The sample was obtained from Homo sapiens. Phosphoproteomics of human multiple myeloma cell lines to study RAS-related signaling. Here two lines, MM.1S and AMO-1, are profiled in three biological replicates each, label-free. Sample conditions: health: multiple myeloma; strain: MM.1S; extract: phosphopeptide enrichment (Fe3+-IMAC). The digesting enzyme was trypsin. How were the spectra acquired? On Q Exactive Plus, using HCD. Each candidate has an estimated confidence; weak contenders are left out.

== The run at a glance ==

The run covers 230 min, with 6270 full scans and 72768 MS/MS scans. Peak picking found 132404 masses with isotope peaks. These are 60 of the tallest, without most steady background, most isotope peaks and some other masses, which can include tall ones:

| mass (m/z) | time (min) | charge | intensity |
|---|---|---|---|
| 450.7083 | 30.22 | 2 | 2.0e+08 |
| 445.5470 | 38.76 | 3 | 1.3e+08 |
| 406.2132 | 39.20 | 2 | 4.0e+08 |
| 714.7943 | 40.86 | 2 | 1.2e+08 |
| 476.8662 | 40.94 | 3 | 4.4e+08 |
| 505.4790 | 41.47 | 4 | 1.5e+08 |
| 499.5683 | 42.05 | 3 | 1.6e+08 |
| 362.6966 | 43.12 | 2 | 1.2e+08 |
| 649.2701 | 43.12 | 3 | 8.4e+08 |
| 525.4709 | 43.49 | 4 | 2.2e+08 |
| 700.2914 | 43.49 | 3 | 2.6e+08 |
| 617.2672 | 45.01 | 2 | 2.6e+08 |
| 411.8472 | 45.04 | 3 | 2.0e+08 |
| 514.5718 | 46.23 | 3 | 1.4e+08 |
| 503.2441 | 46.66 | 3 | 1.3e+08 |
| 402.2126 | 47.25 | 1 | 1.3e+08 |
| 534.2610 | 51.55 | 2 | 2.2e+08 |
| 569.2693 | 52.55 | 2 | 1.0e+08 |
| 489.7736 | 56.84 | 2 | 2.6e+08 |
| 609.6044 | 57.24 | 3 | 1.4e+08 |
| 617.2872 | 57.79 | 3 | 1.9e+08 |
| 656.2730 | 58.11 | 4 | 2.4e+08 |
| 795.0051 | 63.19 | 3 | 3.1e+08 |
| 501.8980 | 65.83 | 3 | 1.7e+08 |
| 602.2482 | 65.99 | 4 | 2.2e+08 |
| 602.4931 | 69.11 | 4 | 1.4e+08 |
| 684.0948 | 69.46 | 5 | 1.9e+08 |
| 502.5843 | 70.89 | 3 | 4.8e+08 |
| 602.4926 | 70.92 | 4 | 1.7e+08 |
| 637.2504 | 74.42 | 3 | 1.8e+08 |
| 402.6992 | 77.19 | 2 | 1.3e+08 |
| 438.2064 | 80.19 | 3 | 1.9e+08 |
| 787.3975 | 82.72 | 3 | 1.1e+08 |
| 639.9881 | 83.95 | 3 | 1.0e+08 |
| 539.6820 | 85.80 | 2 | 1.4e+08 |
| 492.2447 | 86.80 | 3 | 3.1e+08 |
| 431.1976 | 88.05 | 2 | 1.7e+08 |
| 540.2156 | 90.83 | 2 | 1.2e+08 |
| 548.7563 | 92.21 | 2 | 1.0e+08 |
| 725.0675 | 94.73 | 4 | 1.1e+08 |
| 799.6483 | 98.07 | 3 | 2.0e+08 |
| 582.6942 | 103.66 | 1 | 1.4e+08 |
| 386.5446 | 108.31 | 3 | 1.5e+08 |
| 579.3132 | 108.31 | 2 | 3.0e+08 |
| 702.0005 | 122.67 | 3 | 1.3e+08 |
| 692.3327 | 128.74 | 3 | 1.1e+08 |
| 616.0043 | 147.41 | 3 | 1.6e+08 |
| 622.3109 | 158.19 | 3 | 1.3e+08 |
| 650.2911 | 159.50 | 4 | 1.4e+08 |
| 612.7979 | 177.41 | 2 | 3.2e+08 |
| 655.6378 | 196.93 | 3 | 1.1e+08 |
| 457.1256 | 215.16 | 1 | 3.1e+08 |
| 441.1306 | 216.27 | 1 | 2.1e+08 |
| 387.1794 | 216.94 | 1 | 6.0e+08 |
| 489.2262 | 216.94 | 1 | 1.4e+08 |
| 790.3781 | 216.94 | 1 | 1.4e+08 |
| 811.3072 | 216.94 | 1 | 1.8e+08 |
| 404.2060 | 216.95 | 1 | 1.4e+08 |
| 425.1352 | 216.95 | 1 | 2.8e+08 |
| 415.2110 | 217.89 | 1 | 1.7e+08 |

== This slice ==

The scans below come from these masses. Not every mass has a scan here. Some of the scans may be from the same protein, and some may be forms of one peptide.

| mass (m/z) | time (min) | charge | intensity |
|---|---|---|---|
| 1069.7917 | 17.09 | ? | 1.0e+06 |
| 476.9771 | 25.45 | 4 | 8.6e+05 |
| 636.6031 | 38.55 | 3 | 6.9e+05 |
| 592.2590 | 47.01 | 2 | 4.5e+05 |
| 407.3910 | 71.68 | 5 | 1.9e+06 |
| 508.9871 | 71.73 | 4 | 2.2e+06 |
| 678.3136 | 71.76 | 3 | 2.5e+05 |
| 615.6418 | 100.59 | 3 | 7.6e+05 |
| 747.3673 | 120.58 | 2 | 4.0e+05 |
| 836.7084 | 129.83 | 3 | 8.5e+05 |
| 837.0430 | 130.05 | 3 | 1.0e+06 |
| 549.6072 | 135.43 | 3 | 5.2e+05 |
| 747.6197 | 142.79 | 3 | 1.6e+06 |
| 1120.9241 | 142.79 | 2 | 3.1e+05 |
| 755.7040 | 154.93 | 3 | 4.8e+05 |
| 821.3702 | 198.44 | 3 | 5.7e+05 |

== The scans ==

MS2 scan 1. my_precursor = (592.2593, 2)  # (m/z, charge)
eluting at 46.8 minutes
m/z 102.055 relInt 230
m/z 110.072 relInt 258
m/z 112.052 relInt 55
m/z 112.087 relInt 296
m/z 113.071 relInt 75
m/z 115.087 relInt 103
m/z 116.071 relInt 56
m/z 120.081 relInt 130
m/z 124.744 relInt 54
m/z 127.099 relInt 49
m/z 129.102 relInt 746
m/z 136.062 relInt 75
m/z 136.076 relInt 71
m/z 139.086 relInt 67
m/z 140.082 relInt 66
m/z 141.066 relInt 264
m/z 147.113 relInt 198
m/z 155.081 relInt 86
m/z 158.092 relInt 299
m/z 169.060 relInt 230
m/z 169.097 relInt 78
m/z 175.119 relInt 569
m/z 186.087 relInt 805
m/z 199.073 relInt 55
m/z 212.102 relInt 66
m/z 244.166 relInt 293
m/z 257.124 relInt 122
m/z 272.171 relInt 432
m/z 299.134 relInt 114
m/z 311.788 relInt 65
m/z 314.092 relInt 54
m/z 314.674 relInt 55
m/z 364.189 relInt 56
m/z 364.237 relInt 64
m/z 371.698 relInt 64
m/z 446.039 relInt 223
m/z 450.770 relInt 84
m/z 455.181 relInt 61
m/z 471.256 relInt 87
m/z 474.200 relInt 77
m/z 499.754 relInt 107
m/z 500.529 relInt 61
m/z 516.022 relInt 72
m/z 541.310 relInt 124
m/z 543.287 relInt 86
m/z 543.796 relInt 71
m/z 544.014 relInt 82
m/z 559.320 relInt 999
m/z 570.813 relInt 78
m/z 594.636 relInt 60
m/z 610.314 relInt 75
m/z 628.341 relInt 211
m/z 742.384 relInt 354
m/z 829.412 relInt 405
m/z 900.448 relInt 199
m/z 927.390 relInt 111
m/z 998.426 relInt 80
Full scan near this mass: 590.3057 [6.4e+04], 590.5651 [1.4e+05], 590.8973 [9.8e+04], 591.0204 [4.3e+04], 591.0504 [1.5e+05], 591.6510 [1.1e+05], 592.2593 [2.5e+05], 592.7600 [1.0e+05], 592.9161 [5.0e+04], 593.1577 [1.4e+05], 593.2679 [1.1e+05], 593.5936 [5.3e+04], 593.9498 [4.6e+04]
Leading candidate: ANASNS[Phospho]PSSLR, very strong, 99%
Source protein: BEN domain-containing protein 3 (BEND3, Q5T5X7)
Peak assignments:
  112.087 immonium R-NH3
  158.092 a2
  169.060 b2-NH3
  175.119 y1
  186.087 b2
  257.124 b3
  314.674 y6-H3PO4(2+)
  371.698 y7-H3PO4(2+)
  541.310 y5-H2O
  559.320 y5
  628.341 y6-H3PO4
  742.384 y7-H3PO4
  829.412 y8-H3PO4
  900.448 y9-H3PO4
  927.390 y8
  998.426 y9

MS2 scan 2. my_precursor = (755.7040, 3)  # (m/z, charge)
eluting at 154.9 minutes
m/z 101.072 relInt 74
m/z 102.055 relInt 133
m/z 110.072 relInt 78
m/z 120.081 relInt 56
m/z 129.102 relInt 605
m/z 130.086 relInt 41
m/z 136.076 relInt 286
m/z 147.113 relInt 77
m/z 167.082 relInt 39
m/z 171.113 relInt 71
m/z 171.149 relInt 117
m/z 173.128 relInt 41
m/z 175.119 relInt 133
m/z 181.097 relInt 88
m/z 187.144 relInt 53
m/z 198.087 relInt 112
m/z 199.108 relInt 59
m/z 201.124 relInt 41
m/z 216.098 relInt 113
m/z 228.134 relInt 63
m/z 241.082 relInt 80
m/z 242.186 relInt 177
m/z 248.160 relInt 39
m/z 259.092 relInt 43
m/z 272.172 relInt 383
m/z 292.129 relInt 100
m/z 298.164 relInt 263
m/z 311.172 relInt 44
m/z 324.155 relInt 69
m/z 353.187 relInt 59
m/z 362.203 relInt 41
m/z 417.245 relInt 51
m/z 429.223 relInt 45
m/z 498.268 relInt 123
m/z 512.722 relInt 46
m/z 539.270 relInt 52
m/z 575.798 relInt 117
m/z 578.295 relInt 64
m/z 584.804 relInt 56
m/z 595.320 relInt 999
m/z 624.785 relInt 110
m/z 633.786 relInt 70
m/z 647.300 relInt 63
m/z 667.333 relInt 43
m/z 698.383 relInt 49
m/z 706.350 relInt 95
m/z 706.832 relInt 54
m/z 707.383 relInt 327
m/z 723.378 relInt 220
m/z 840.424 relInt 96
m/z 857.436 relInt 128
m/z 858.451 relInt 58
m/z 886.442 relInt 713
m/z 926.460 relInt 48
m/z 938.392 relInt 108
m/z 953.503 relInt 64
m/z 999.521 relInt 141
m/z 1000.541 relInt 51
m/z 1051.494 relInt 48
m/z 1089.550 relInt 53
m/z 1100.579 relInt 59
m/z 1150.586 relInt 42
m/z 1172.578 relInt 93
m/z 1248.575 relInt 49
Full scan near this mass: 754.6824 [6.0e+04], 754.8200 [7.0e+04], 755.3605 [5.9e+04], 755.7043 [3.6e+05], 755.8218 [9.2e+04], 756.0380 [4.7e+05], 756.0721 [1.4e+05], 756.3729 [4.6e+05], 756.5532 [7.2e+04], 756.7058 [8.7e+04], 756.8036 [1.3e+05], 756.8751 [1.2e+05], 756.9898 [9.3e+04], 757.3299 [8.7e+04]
Leading candidate: IKASQS[Phospho]AGDINTIYQPPEPR, weak, 55%; alternatively IKAS[Phospho]QSAGDINTIYQPPEPR, weak, 45%
These differ only in where the modification sits.
Source protein: Mitogen-activated protein kinase kinase kinase 3 (MAP3K3, Q99759)
Peak assignments, taking the likeliest candidate:
  101.072 immonium Q
  102.055 immonium E
  136.076 immonium Y
  175.119 y1
  198.087 internal-SQ-H2O
  216.098 internal-SQ
  228.134 internal-IN
  242.186 b2
  272.172 y2
  292.129 internal-YQ
  298.164 y5(2+)
  324.155 internal-PPE
  353.187 y6-H2O(2+)
  498.268 y4
  578.295 y5-NH3
  584.804 b12-H3PO4(2+)
  595.320 y5
  624.785 b12-H2O(2+)
  633.786 b12(2+)
  706.350 y6-NH3
  723.378 y6
  840.424 b9-H3PO4
  886.442 y7
  938.392 b9
  953.503 b10-H3PO4
  999.521 y8
  1100.579 y9

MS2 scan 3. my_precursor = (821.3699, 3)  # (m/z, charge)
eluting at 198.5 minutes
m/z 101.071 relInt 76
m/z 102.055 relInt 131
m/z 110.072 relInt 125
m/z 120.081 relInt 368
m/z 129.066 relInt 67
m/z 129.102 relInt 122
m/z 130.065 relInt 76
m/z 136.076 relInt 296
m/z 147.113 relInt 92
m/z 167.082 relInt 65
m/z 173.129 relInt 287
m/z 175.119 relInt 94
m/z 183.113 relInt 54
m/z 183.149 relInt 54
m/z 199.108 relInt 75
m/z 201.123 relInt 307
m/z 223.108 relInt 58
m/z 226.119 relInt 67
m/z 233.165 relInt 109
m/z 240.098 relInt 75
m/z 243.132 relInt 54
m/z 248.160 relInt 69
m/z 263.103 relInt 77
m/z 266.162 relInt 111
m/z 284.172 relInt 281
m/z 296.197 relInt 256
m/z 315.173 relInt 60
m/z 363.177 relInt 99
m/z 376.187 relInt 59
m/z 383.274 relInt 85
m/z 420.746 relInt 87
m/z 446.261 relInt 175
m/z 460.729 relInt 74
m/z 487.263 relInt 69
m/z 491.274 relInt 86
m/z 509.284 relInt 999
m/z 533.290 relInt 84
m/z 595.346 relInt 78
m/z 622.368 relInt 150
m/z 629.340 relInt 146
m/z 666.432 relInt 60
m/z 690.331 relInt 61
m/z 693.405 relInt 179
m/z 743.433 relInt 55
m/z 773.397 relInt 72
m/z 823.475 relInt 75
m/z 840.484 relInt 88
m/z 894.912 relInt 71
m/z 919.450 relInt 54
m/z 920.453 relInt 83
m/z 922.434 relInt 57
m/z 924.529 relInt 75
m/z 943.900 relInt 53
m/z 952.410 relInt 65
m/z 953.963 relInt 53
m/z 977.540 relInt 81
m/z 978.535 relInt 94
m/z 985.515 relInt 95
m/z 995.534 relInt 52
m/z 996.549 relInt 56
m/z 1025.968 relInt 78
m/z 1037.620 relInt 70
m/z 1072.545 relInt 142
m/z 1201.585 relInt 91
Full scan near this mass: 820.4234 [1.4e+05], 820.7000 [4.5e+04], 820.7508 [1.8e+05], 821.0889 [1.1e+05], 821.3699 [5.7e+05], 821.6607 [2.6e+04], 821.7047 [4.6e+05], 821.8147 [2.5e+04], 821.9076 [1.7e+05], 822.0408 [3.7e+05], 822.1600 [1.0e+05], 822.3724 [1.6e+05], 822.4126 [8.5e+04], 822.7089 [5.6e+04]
Leading candidate: LSIFDANES[Phospho]GFESYEALPQHK, very strong, 99%
Source protein: DNA (cytosine-5)-methyltransferase 1 (DNMT1, P26358)
Peak assignments:
  101.071 immonium Q
  102.055 immonium E
  110.072 immonium H
  120.081 immonium F
  129.102 y1-H2O
  136.076 immonium Y
  147.113 y1
  173.129 a2
  183.113 b2-H2O
  201.123 b2
  226.119 internal-PQ
  263.103 internal-FD
  266.162 y2-H2O
  284.172 y2
  296.197 b3-H2O
  363.177 internal-PQH
  376.187 internal-IFD
  491.274 y4-H2O
  509.284 y4
  622.368 y5
  693.405 y6
  894.912 y16-H3PO4(2+)
  943.900 y16(2+)
  985.515 y8
  1025.968 y18-H3PO4(2+)
  1072.545 y9
  1201.585 y10

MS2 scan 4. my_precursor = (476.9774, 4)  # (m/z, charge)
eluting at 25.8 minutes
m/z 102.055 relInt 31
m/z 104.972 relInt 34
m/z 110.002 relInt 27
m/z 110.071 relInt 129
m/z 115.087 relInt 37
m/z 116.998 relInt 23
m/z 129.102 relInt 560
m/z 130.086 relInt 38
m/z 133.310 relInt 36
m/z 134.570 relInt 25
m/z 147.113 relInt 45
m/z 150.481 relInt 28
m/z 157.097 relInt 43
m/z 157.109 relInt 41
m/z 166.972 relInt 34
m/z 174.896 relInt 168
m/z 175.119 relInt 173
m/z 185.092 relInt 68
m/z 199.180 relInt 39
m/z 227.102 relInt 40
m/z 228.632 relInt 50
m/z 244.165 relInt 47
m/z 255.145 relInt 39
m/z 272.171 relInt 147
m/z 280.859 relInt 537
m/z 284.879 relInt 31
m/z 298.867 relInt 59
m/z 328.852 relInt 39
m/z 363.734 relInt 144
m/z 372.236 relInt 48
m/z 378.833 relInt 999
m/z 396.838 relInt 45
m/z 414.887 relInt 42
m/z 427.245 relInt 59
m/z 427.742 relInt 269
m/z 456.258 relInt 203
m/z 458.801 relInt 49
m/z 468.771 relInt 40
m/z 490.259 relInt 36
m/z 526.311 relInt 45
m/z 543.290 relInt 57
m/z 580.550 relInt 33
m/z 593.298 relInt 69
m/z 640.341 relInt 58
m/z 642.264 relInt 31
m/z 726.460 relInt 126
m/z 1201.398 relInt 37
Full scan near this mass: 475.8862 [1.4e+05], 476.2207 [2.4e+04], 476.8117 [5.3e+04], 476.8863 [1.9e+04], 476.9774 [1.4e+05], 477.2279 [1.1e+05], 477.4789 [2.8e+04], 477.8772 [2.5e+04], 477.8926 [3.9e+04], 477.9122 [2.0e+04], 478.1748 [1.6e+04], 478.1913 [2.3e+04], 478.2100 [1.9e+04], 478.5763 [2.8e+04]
Leading candidate: RSKS[Phospho]DGEAKPEPSPSPR, moderate, 80%; alternatively RS[Phospho]KSDGEAKPEPSPSPR, very weak, 5%
These differ only in where the modification sits.
Source protein: DNA (cytosine-5)-methyltransferase 1 (DNMT1, P26358)
Peak assignments, taking the likeliest candidate:
  102.055 immonium E
  157.109 y1-H2O
  175.119 y1
  228.632 y4(2+)
  255.145 y2-NH3
  272.171 y2
  372.236 b3
  456.258 y4
  543.290 y5
  640.341 y6

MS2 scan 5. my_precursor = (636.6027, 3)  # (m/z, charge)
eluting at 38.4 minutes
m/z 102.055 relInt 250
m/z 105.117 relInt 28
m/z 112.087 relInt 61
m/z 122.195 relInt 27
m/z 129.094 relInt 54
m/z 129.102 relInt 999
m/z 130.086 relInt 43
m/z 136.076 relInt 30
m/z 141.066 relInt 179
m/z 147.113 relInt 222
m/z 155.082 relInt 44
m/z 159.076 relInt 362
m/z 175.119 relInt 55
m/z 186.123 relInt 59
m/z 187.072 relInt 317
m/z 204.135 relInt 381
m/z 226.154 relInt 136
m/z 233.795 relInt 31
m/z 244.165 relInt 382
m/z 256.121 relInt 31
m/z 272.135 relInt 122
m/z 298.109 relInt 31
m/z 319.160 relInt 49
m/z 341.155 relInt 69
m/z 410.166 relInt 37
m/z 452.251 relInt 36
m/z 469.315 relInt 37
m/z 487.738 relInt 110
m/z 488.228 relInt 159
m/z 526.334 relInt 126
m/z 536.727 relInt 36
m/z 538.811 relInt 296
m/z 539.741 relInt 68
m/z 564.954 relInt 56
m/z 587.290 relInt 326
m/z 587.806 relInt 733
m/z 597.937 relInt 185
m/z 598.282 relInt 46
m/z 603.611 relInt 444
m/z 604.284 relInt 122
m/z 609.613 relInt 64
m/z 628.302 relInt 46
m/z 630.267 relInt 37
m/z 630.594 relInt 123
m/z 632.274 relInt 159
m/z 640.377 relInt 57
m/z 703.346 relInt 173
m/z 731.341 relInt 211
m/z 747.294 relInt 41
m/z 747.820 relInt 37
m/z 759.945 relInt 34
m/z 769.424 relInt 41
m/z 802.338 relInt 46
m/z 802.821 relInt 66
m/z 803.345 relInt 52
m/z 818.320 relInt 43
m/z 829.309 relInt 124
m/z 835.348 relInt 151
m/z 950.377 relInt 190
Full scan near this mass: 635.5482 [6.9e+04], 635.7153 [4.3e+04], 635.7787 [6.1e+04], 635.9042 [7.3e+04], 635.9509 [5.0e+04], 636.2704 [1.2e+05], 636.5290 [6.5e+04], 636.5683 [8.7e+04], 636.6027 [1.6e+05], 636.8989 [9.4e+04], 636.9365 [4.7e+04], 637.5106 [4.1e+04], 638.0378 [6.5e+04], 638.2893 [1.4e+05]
Leading candidate: RDS[Phospho]FSGVKDSNNNSDGK via the M+1 peak, strong, 85%; alternatively RDSFS[Phospho]GVKDSNNNSDGK via the M+1 peak, very weak, 10%
These differ only in where the modification sits.
Source protein: AT-rich interactive domain-containing protein 5B (ARID5B, Q14865)
Peak assignments, taking the likeliest candidate:
  112.087 immonium R-NH3
  129.102 y1-H2O
  130.086 y1-NH3
  147.113 y1
  186.123 y2-H2O
  204.135 y2
  272.135 b2
  319.160 y3
  341.155 b3-H3PO4
  487.738 b9-H3PO4(2+)
  488.228 b4-H3PO4
  536.727 b9(2+)
  539.741 y10(2+)
  603.611 precursor-H3PO4(3+)
  630.267 precursor-H2O(3+)
  630.594 precursor-NH3(3+)
  632.274 b6-H3PO4
  731.341 b7-H3PO4
  803.345 b15-H3PO4(2+)
  829.309 b7
  835.348 y8
  950.377 y9

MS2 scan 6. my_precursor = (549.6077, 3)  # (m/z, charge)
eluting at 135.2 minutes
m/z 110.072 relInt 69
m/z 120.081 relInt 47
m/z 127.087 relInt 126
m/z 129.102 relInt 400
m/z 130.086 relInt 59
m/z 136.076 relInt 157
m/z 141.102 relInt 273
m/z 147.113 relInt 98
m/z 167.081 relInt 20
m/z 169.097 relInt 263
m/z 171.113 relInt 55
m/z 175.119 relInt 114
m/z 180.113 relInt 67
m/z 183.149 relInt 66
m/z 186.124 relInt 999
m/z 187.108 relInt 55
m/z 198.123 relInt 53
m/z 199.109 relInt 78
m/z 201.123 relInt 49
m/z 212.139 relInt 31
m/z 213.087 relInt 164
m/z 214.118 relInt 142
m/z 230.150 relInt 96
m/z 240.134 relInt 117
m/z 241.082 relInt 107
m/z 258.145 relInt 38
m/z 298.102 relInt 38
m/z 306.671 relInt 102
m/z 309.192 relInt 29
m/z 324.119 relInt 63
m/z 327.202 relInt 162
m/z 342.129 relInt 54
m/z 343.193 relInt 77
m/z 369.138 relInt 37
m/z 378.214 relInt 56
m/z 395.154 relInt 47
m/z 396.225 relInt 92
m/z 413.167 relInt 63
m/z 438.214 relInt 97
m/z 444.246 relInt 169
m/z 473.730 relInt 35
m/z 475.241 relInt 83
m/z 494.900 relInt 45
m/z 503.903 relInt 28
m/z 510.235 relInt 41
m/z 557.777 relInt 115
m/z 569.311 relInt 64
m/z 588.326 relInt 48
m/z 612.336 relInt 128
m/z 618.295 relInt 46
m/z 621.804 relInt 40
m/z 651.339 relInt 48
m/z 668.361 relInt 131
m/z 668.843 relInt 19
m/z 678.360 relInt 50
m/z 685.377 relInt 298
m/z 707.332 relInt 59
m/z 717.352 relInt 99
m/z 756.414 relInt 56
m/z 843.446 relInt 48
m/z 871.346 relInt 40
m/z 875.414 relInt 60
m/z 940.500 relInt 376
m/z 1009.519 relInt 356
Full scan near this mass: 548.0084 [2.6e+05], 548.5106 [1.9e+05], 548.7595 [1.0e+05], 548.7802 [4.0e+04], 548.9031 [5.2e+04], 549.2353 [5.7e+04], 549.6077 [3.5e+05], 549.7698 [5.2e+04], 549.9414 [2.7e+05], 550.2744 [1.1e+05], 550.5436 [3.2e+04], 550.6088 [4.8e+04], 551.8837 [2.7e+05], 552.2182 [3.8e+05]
Leading candidate: NVPTKS[Phospho]PSAPINWR, very strong, 99%
Source protein: Mitogen-activated protein kinase kinase kinase 3 (MAP3K3, Q99759)
Peak assignments:
  141.102 internal-AP-CO
  169.097 internal-AP
  171.113 internal-PT-CO
  175.119 y1
  186.124 a2
  199.109 internal-PT
  212.139 internal-TK-H2O
  214.118 b2
  230.150 internal-TK
  309.192 internal-PTK-H2O
  327.202 internal-PTK
  343.193 y5(2+)
  396.225 internal-APIN
  475.241 y3
  569.311 y10-H3PO4(2+)
  588.326 y4
  618.295 y10(2+)
  685.377 y5
  717.352 y12(2+)
  756.414 y6
  843.446 y7
  940.500 y8
  1009.519 y9-H3PO4

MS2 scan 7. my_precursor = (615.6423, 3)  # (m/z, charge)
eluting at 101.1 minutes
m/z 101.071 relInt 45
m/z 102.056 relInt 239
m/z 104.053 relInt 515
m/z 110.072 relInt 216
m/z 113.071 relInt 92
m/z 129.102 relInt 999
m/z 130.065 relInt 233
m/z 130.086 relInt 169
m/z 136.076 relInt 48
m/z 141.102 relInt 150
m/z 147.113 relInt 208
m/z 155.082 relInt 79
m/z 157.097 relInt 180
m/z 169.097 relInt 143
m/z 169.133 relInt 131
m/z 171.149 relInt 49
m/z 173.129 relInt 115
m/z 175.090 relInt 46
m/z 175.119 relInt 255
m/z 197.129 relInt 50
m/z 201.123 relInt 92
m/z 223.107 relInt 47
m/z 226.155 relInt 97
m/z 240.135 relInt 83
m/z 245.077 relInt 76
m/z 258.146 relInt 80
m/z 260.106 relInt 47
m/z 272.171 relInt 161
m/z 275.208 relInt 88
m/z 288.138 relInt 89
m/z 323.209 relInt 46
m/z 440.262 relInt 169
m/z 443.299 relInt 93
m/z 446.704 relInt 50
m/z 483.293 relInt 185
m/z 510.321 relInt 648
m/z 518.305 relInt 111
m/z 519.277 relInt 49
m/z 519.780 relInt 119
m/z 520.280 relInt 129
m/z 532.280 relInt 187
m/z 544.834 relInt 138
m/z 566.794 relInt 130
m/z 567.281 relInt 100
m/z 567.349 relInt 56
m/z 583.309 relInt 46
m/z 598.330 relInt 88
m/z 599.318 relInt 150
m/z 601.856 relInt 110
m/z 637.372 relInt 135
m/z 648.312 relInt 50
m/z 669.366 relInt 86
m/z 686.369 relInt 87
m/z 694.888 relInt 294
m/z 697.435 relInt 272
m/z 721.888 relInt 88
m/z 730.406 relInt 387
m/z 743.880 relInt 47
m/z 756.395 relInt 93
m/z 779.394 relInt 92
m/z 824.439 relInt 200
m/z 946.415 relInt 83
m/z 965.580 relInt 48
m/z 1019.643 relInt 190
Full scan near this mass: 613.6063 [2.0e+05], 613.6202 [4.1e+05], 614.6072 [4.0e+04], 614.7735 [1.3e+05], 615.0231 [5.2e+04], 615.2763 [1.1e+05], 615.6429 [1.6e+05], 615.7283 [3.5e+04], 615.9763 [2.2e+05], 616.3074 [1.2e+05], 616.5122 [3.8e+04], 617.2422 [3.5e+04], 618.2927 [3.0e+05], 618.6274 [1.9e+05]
Leading candidate: VGMADANS[Phospho]PPKPLSKPR, very strong, 99%
Source protein: DNA (cytosine-5)-methyltransferase 1 (DNMT1, P26358)
Peak assignments:
  104.053 immonium M
  129.102 a2
  157.097 b2
  173.129 internal-LS-CO
  175.119 y1
  201.123 internal-LS
  226.155 internal-PK
  260.106 internal-GMA
  272.171 y2
  288.138 b3
  323.209 internal-PPK
  510.321 y9(2+)
  544.834 y10-H3PO4(2+)
  601.856 y11-H3PO4(2+)
  637.372 y12-H3PO4(2+)
  686.369 y12(2+)
  694.888 y13-H3PO4(2+)
  697.435 y6
  730.406 y14-H3PO4(2+)
  743.880 y13(2+)
  779.394 y14(2+)
  824.439 y16-H3PO4(2+)
  1019.643 y9

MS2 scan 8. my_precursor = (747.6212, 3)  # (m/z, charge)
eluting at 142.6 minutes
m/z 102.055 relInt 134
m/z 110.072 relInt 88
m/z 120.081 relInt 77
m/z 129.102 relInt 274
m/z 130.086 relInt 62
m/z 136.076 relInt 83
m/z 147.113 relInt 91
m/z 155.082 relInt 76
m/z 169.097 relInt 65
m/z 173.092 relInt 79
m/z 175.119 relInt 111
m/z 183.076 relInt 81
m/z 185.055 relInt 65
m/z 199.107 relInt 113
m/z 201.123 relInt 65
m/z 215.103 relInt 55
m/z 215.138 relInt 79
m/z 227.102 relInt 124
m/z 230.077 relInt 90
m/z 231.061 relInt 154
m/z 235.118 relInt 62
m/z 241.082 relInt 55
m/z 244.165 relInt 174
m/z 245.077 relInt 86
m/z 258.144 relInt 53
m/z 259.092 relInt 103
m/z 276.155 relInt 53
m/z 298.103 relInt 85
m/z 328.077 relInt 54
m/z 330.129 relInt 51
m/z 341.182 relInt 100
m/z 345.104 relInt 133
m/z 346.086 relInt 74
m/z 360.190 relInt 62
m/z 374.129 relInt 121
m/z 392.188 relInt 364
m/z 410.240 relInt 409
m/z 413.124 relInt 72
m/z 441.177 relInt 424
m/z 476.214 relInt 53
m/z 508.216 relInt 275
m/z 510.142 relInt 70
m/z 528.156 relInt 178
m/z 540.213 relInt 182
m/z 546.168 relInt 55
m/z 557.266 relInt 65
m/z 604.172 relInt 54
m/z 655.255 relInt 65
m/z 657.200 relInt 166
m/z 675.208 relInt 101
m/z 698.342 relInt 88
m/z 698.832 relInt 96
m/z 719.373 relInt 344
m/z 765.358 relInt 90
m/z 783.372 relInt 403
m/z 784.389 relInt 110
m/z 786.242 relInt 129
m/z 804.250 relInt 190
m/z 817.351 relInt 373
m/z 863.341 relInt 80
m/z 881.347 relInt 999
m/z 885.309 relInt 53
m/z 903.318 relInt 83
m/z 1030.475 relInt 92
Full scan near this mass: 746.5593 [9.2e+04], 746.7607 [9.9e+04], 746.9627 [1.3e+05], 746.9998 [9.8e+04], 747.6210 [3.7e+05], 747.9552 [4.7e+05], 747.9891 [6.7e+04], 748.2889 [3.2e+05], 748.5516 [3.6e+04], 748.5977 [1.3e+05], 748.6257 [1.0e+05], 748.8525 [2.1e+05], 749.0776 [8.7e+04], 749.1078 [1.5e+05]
Leading candidate: EADDDEEVDDNIPEM[Oxidation]PS[Phospho]PK, very strong, 99%
Source protein: DNA (cytosine-5)-methyltransferase 1 (DNMT1, P26358)
Peak assignments:
  102.055 a1
  129.102 y1-H2O
  130.086 y1-NH3
  147.113 y1
  173.092 a2
  183.076 b2-H2O
  199.107 internal-PE-CO
  215.103 internal-VD
  227.102 internal-PE
  230.077 internal-DN
  231.061 internal-DD
  241.082 internal-EE-H2O
  244.165 y2
  245.077 internal-DE
  259.092 internal-EE
  298.103 b3-H2O
  330.129 internal-VDD
  345.104 internal-DDN
  346.086 internal-DDD
  392.188 y7-H3PO4(2+)
  410.240 y4-H3PO4
  441.177 y7(2+)
  508.216 y4
  528.156 b5-H2O
  546.168 b5
  655.255 y5
  657.200 b6-H2O
  675.208 b6
  783.372 y7-H3PO4
  786.242 b7-H2O
  804.250 b7
  817.351 y7-CH4SO
  863.341 y7-H2O
  881.347 y7
  885.309 b8-H2O
  903.318 b8

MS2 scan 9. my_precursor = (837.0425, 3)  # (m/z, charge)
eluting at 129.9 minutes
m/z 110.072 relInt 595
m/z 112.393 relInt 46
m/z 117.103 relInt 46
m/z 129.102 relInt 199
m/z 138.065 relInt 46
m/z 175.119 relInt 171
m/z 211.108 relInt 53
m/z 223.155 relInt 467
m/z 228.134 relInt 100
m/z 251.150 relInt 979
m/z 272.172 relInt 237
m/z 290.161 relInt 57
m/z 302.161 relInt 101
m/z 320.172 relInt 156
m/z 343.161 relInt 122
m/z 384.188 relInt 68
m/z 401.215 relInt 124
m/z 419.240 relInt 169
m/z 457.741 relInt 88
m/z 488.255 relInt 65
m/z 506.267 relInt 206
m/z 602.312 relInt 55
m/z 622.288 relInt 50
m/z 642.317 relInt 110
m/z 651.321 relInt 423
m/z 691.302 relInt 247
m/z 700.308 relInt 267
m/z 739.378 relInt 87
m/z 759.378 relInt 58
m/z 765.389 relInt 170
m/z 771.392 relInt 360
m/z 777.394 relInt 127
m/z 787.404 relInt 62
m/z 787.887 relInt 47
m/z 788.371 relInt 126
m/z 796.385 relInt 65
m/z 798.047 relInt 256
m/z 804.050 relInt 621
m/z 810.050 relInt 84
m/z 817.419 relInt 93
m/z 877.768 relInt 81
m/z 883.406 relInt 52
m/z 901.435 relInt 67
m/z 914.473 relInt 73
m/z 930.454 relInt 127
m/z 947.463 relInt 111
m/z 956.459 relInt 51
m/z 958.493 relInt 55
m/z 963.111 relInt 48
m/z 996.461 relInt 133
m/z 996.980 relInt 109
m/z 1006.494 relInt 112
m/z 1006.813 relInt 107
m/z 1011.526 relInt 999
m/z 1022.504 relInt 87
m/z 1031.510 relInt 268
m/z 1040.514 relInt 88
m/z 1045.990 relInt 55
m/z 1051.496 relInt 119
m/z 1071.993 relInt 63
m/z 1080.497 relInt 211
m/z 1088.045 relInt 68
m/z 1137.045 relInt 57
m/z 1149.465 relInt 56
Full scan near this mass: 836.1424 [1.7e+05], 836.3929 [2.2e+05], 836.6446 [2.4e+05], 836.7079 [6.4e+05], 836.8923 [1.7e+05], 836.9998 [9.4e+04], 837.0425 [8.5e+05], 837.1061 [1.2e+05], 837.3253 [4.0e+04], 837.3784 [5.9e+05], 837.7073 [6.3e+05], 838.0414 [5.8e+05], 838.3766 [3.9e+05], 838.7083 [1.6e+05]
Leading candidate: HLS[Phospho]VSSQNPGRSS[Phospho]PPPGYVPER via the M+1 peak, moderate, 80%; alternatively HLS[Phospho]VSSQNPGRS[Phospho]SPPPGYVPER via the M+1 peak, very weak, 15%
These differ only in where the modification sits.
Source protein: Mitogen-activated protein kinase kinase kinase 3 (MAP3K3, Q99759)
Peak assignments, taking the likeliest candidate:
  110.072 immonium H
  175.119 y1
  223.155 a2
  251.150 b2
  320.172 b3-H3PO4
  384.188 y3-NH3
  401.215 y3
  419.240 b4-H3PO4
  457.741 y8(2+)
  506.267 y9(2+)
  622.288 b11(2+)
  700.308 b13-H3PO4(2+)
  739.378 y14-H3PO4(2+)
  788.371 y14(2+)
  804.050 precursor-H3PO4(3+)
  817.419 y7
  914.473 y8
  947.463 y18-H3PO4(2+)
  996.461 y18(2+)
  1011.526 y9
  1045.990 y19(2+)
  1080.497 y20-H3PO4(2+)
  1137.045 y21-H3PO4(2+)

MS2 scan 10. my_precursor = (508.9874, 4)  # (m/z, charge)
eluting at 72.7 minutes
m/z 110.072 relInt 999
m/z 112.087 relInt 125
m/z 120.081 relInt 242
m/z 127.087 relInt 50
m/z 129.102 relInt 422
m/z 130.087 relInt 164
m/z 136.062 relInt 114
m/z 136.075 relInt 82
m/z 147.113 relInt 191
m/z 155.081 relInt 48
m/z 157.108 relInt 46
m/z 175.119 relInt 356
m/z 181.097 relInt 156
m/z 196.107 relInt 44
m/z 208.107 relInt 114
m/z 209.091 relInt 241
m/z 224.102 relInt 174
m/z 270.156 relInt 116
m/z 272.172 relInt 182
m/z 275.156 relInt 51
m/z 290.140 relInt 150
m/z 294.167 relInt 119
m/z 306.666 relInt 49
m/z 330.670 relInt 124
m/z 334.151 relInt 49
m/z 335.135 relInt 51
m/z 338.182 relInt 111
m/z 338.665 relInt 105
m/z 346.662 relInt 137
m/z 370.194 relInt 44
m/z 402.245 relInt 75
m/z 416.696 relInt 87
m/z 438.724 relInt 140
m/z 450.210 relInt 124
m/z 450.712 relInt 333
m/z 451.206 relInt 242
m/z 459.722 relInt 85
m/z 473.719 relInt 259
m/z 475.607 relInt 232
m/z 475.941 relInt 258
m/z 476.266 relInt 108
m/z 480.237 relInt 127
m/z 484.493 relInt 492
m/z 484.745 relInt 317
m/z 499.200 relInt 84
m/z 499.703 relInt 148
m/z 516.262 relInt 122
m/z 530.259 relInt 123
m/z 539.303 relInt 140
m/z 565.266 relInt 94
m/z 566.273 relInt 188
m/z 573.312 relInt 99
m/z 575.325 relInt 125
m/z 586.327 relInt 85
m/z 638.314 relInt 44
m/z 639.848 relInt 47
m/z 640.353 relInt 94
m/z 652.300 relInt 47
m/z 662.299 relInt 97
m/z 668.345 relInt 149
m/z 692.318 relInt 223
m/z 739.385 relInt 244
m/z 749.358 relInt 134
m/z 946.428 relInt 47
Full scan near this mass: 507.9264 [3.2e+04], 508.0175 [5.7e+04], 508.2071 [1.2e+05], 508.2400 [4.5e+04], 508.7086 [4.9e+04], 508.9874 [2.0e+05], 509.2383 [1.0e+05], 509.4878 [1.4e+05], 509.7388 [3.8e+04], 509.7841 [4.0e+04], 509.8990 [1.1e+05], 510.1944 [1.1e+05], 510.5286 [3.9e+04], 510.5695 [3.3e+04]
Leading candidate: HRWPT[Phospho]GDNIHAEHQVR, very strong, 99%
Source protein: Pumilio homolog 1 (PUM1, Q14671)
Peak assignments:
  110.072 immonium H
  112.087 immonium R-NH3
  157.108 y1-H2O
  175.119 y1
  270.156 y4(2+)
  294.167 b2
  330.670 b5-H3PO4(2+)
  370.194 y6(2+)
  402.245 y3
  416.696 b7-H3PO4(2+)
  438.724 y7(2+)
  473.719 b8-H3PO4(2+)
  484.493 precursor-H3PO4(4+)
  484.745 precursor-H3PO4(4+) M+1
  530.259 b9-H3PO4(2+)
  539.303 y4
  638.314 y11(2+)
  668.345 y5
  739.385 y6
  946.428 b8-H3PO4

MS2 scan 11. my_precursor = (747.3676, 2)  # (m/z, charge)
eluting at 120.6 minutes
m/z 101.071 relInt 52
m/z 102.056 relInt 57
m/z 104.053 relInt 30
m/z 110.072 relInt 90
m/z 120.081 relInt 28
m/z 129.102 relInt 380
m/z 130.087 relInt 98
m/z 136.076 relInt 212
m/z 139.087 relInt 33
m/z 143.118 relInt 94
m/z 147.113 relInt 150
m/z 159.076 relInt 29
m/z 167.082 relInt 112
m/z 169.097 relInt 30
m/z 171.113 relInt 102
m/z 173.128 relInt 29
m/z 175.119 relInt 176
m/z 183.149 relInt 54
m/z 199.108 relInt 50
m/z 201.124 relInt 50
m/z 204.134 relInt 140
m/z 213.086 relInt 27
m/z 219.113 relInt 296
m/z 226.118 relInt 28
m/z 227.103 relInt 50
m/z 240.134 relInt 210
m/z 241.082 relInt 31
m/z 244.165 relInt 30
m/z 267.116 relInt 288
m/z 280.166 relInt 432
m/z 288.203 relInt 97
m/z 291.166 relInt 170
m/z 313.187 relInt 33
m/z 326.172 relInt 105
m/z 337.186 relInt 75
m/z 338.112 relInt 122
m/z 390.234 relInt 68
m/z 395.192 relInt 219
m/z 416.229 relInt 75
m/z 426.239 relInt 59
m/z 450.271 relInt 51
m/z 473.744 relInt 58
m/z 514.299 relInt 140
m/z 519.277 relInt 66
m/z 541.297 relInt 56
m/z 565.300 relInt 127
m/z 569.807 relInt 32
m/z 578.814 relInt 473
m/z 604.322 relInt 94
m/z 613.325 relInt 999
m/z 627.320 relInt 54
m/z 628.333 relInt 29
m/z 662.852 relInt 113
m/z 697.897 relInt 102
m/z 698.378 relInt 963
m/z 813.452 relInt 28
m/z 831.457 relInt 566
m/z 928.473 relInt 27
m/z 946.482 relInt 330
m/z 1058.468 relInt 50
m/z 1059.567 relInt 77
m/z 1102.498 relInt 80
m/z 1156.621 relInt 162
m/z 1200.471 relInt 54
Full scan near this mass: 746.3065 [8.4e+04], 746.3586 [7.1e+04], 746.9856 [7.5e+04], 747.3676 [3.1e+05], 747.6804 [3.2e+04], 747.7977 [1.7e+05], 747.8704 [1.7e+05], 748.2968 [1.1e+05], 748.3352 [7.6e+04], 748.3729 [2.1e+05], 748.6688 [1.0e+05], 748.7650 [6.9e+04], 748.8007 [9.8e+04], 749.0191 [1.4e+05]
Leading candidate: AVS[Phospho]PLDPSKEVSGK, very strong, 99%
Source protein: AT-rich interactive domain-containing protein 5B (ARID5B, Q14865)
Peak assignments:
  102.056 immonium E
  129.102 y1-H2O
  130.087 y1-NH3
  143.118 a2
  147.113 y1
  171.113 b2
  204.134 y2
  213.086 internal-DP
  240.134 b3-H3PO4
  291.166 y3
  313.187 internal-PSK
  326.172 internal-PLD
  337.186 b4-H3PO4
  338.112 b3
  390.234 y4
  416.229 y8(2+)
  450.271 b5-H3PO4
  473.744 y9(2+)
  519.277 y5
  541.297 internal-PSKEV
  565.300 b6-H3PO4
  569.807 y11-H2O(2+)
  578.814 y11(2+)
  613.325 y12-H3PO4(2+)
  628.333 internal-PSKEVS
  662.852 y13-H3PO4(2+)
  698.378 precursor-H3PO4(2+)
  813.452 y8-H2O
  831.457 y8
  928.473 y9-H2O
  946.482 y9
  1059.567 y10
  1156.621 y11

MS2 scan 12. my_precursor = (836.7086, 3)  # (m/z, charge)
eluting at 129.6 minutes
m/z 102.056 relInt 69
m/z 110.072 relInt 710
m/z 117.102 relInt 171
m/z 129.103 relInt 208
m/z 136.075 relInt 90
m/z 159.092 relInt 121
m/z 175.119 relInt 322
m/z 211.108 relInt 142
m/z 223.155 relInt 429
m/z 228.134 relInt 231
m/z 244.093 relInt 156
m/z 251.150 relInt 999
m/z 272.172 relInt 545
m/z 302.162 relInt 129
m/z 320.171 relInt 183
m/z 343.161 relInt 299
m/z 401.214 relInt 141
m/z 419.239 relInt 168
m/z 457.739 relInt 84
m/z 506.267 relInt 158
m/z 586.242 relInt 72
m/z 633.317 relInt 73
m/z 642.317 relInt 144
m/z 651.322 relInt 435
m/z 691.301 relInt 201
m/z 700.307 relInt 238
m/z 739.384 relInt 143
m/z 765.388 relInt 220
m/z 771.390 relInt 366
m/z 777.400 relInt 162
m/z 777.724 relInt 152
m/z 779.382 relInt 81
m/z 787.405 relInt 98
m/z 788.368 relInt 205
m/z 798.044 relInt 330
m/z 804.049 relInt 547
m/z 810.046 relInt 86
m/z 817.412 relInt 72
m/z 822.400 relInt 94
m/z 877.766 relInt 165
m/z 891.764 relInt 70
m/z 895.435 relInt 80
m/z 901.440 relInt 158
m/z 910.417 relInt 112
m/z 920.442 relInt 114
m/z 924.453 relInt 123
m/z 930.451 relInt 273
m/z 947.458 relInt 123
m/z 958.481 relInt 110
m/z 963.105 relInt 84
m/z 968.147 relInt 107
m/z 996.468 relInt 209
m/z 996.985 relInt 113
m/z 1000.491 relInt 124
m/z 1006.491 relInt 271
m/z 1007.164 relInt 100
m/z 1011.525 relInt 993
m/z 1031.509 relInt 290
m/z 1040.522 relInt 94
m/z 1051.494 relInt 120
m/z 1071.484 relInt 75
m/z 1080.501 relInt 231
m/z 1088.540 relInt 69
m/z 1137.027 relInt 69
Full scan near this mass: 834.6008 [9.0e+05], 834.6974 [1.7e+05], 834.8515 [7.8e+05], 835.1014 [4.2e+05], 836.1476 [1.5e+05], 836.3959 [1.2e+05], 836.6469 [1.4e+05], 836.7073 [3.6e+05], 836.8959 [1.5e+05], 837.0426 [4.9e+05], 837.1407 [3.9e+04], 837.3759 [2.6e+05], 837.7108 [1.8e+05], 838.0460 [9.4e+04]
Leading candidate: HLS[Phospho]VSSQNPGRSS[Phospho]PPPGYVPER, moderate, 70%; alternatively HLS[Phospho]VSSQNPGRS[Phospho]SPPPGYVPER, very weak, 15%
These differ only in where the modification sits.
Source protein: Mitogen-activated protein kinase kinase kinase 3 (MAP3K3, Q99759)
Peak assignments, taking the likeliest candidate:
  102.056 immonium E
  110.072 immonium H
  136.075 immonium Y
  175.119 y1
  223.155 a2
  251.150 b2
  320.171 b3-H3PO4
  401.214 y3
  419.239 b4-H3PO4
  457.739 y8(2+)
  506.267 y9(2+)
  586.242 b5-H2O
  700.307 b13-H3PO4(2+)
  739.384 y14-H3PO4(2+)
  788.368 y14(2+)
  804.049 precursor-H3PO4(3+)
  817.412 y7
  947.458 y18-H3PO4(2+)
  1011.525 y9
  1080.501 y20-H3PO4(2+)
  1137.027 y21-H3PO4(2+)

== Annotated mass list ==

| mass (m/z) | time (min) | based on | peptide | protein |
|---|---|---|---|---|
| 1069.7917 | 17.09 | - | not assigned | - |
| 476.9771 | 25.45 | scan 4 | RSKS[Phospho]DGEAKPEPSPSPR (site uncertain) | DNMT1 |
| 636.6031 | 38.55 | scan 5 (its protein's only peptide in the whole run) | RDS[Phospho]FSGVKDSNNNSDGK via the M+1 peak (site uncertain) | ARID5B (rests on one peptide) |
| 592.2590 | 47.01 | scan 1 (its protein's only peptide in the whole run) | ANASNS[Phospho]PSSLR | BEND3 (rests on one peptide) |
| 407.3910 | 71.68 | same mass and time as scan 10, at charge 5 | HRWPT[Phospho]GDNIHAEHQVR | PUM1 |
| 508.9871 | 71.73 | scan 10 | HRWPT[Phospho]GDNIHAEHQVR | PUM1 |
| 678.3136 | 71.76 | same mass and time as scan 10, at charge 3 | HRWPT[Phospho]GDNIHAEHQVR | PUM1 |
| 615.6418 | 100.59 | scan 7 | VGMADANS[Phospho]PPKPLSKPR | DNMT1 |
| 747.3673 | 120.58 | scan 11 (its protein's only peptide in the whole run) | AVS[Phospho]PLDPSKEVSGK | ARID5B (rests on one peptide) |
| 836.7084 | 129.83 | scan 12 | HLS[Phospho]VSSQNPGRSS[Phospho]PPPGYVPER (site uncertain) | MAP3K3 |
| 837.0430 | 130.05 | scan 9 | HLS[Phospho]VSSQNPGRSS[Phospho]PPPGYVPER via the M+1 peak (site uncertain) | MAP3K3 |
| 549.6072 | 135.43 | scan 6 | NVPTKS[Phospho]PSAPINWR | MAP3K3 |
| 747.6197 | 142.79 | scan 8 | EADDDEEVDDNIPEM[Oxidation]PS[Phospho]PK | DNMT1 |
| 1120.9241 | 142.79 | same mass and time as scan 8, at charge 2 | EADDDEEVDDNIPEM[Oxidation]PS[Phospho]PK | DNMT1 |
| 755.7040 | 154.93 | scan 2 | IKASQS[Phospho]AGDINTIYQPPEPR (site uncertain) | MAP3K3 |
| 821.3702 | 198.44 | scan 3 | LSIFDANES[Phospho]GFESYEALPQHK | DNMT1 |

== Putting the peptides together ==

- Scans 2, 6, 9 and 12: 3 peptides of Mitogen-activated protein kinase kinase kinase 3 (MAP3K3, Q99759). These scans cover residues 142-161, 164-185 and 350-363 of its 626 residues.
- Scans 3, 4, 7 and 8: 4 peptides of DNA (cytosine-5)-methyltransferase 1 (DNMT1, P26358). These scans cover residues 120-136, 140-156, 386-406 and 698-716 of its 1616 residues.
- Scans 5 and 11: 2 peptides of AT-rich interactive domain-containing protein 5B (ARID5B, Q14865). These scans cover residues 262-278 and 1030-1043 of its 1188 residues.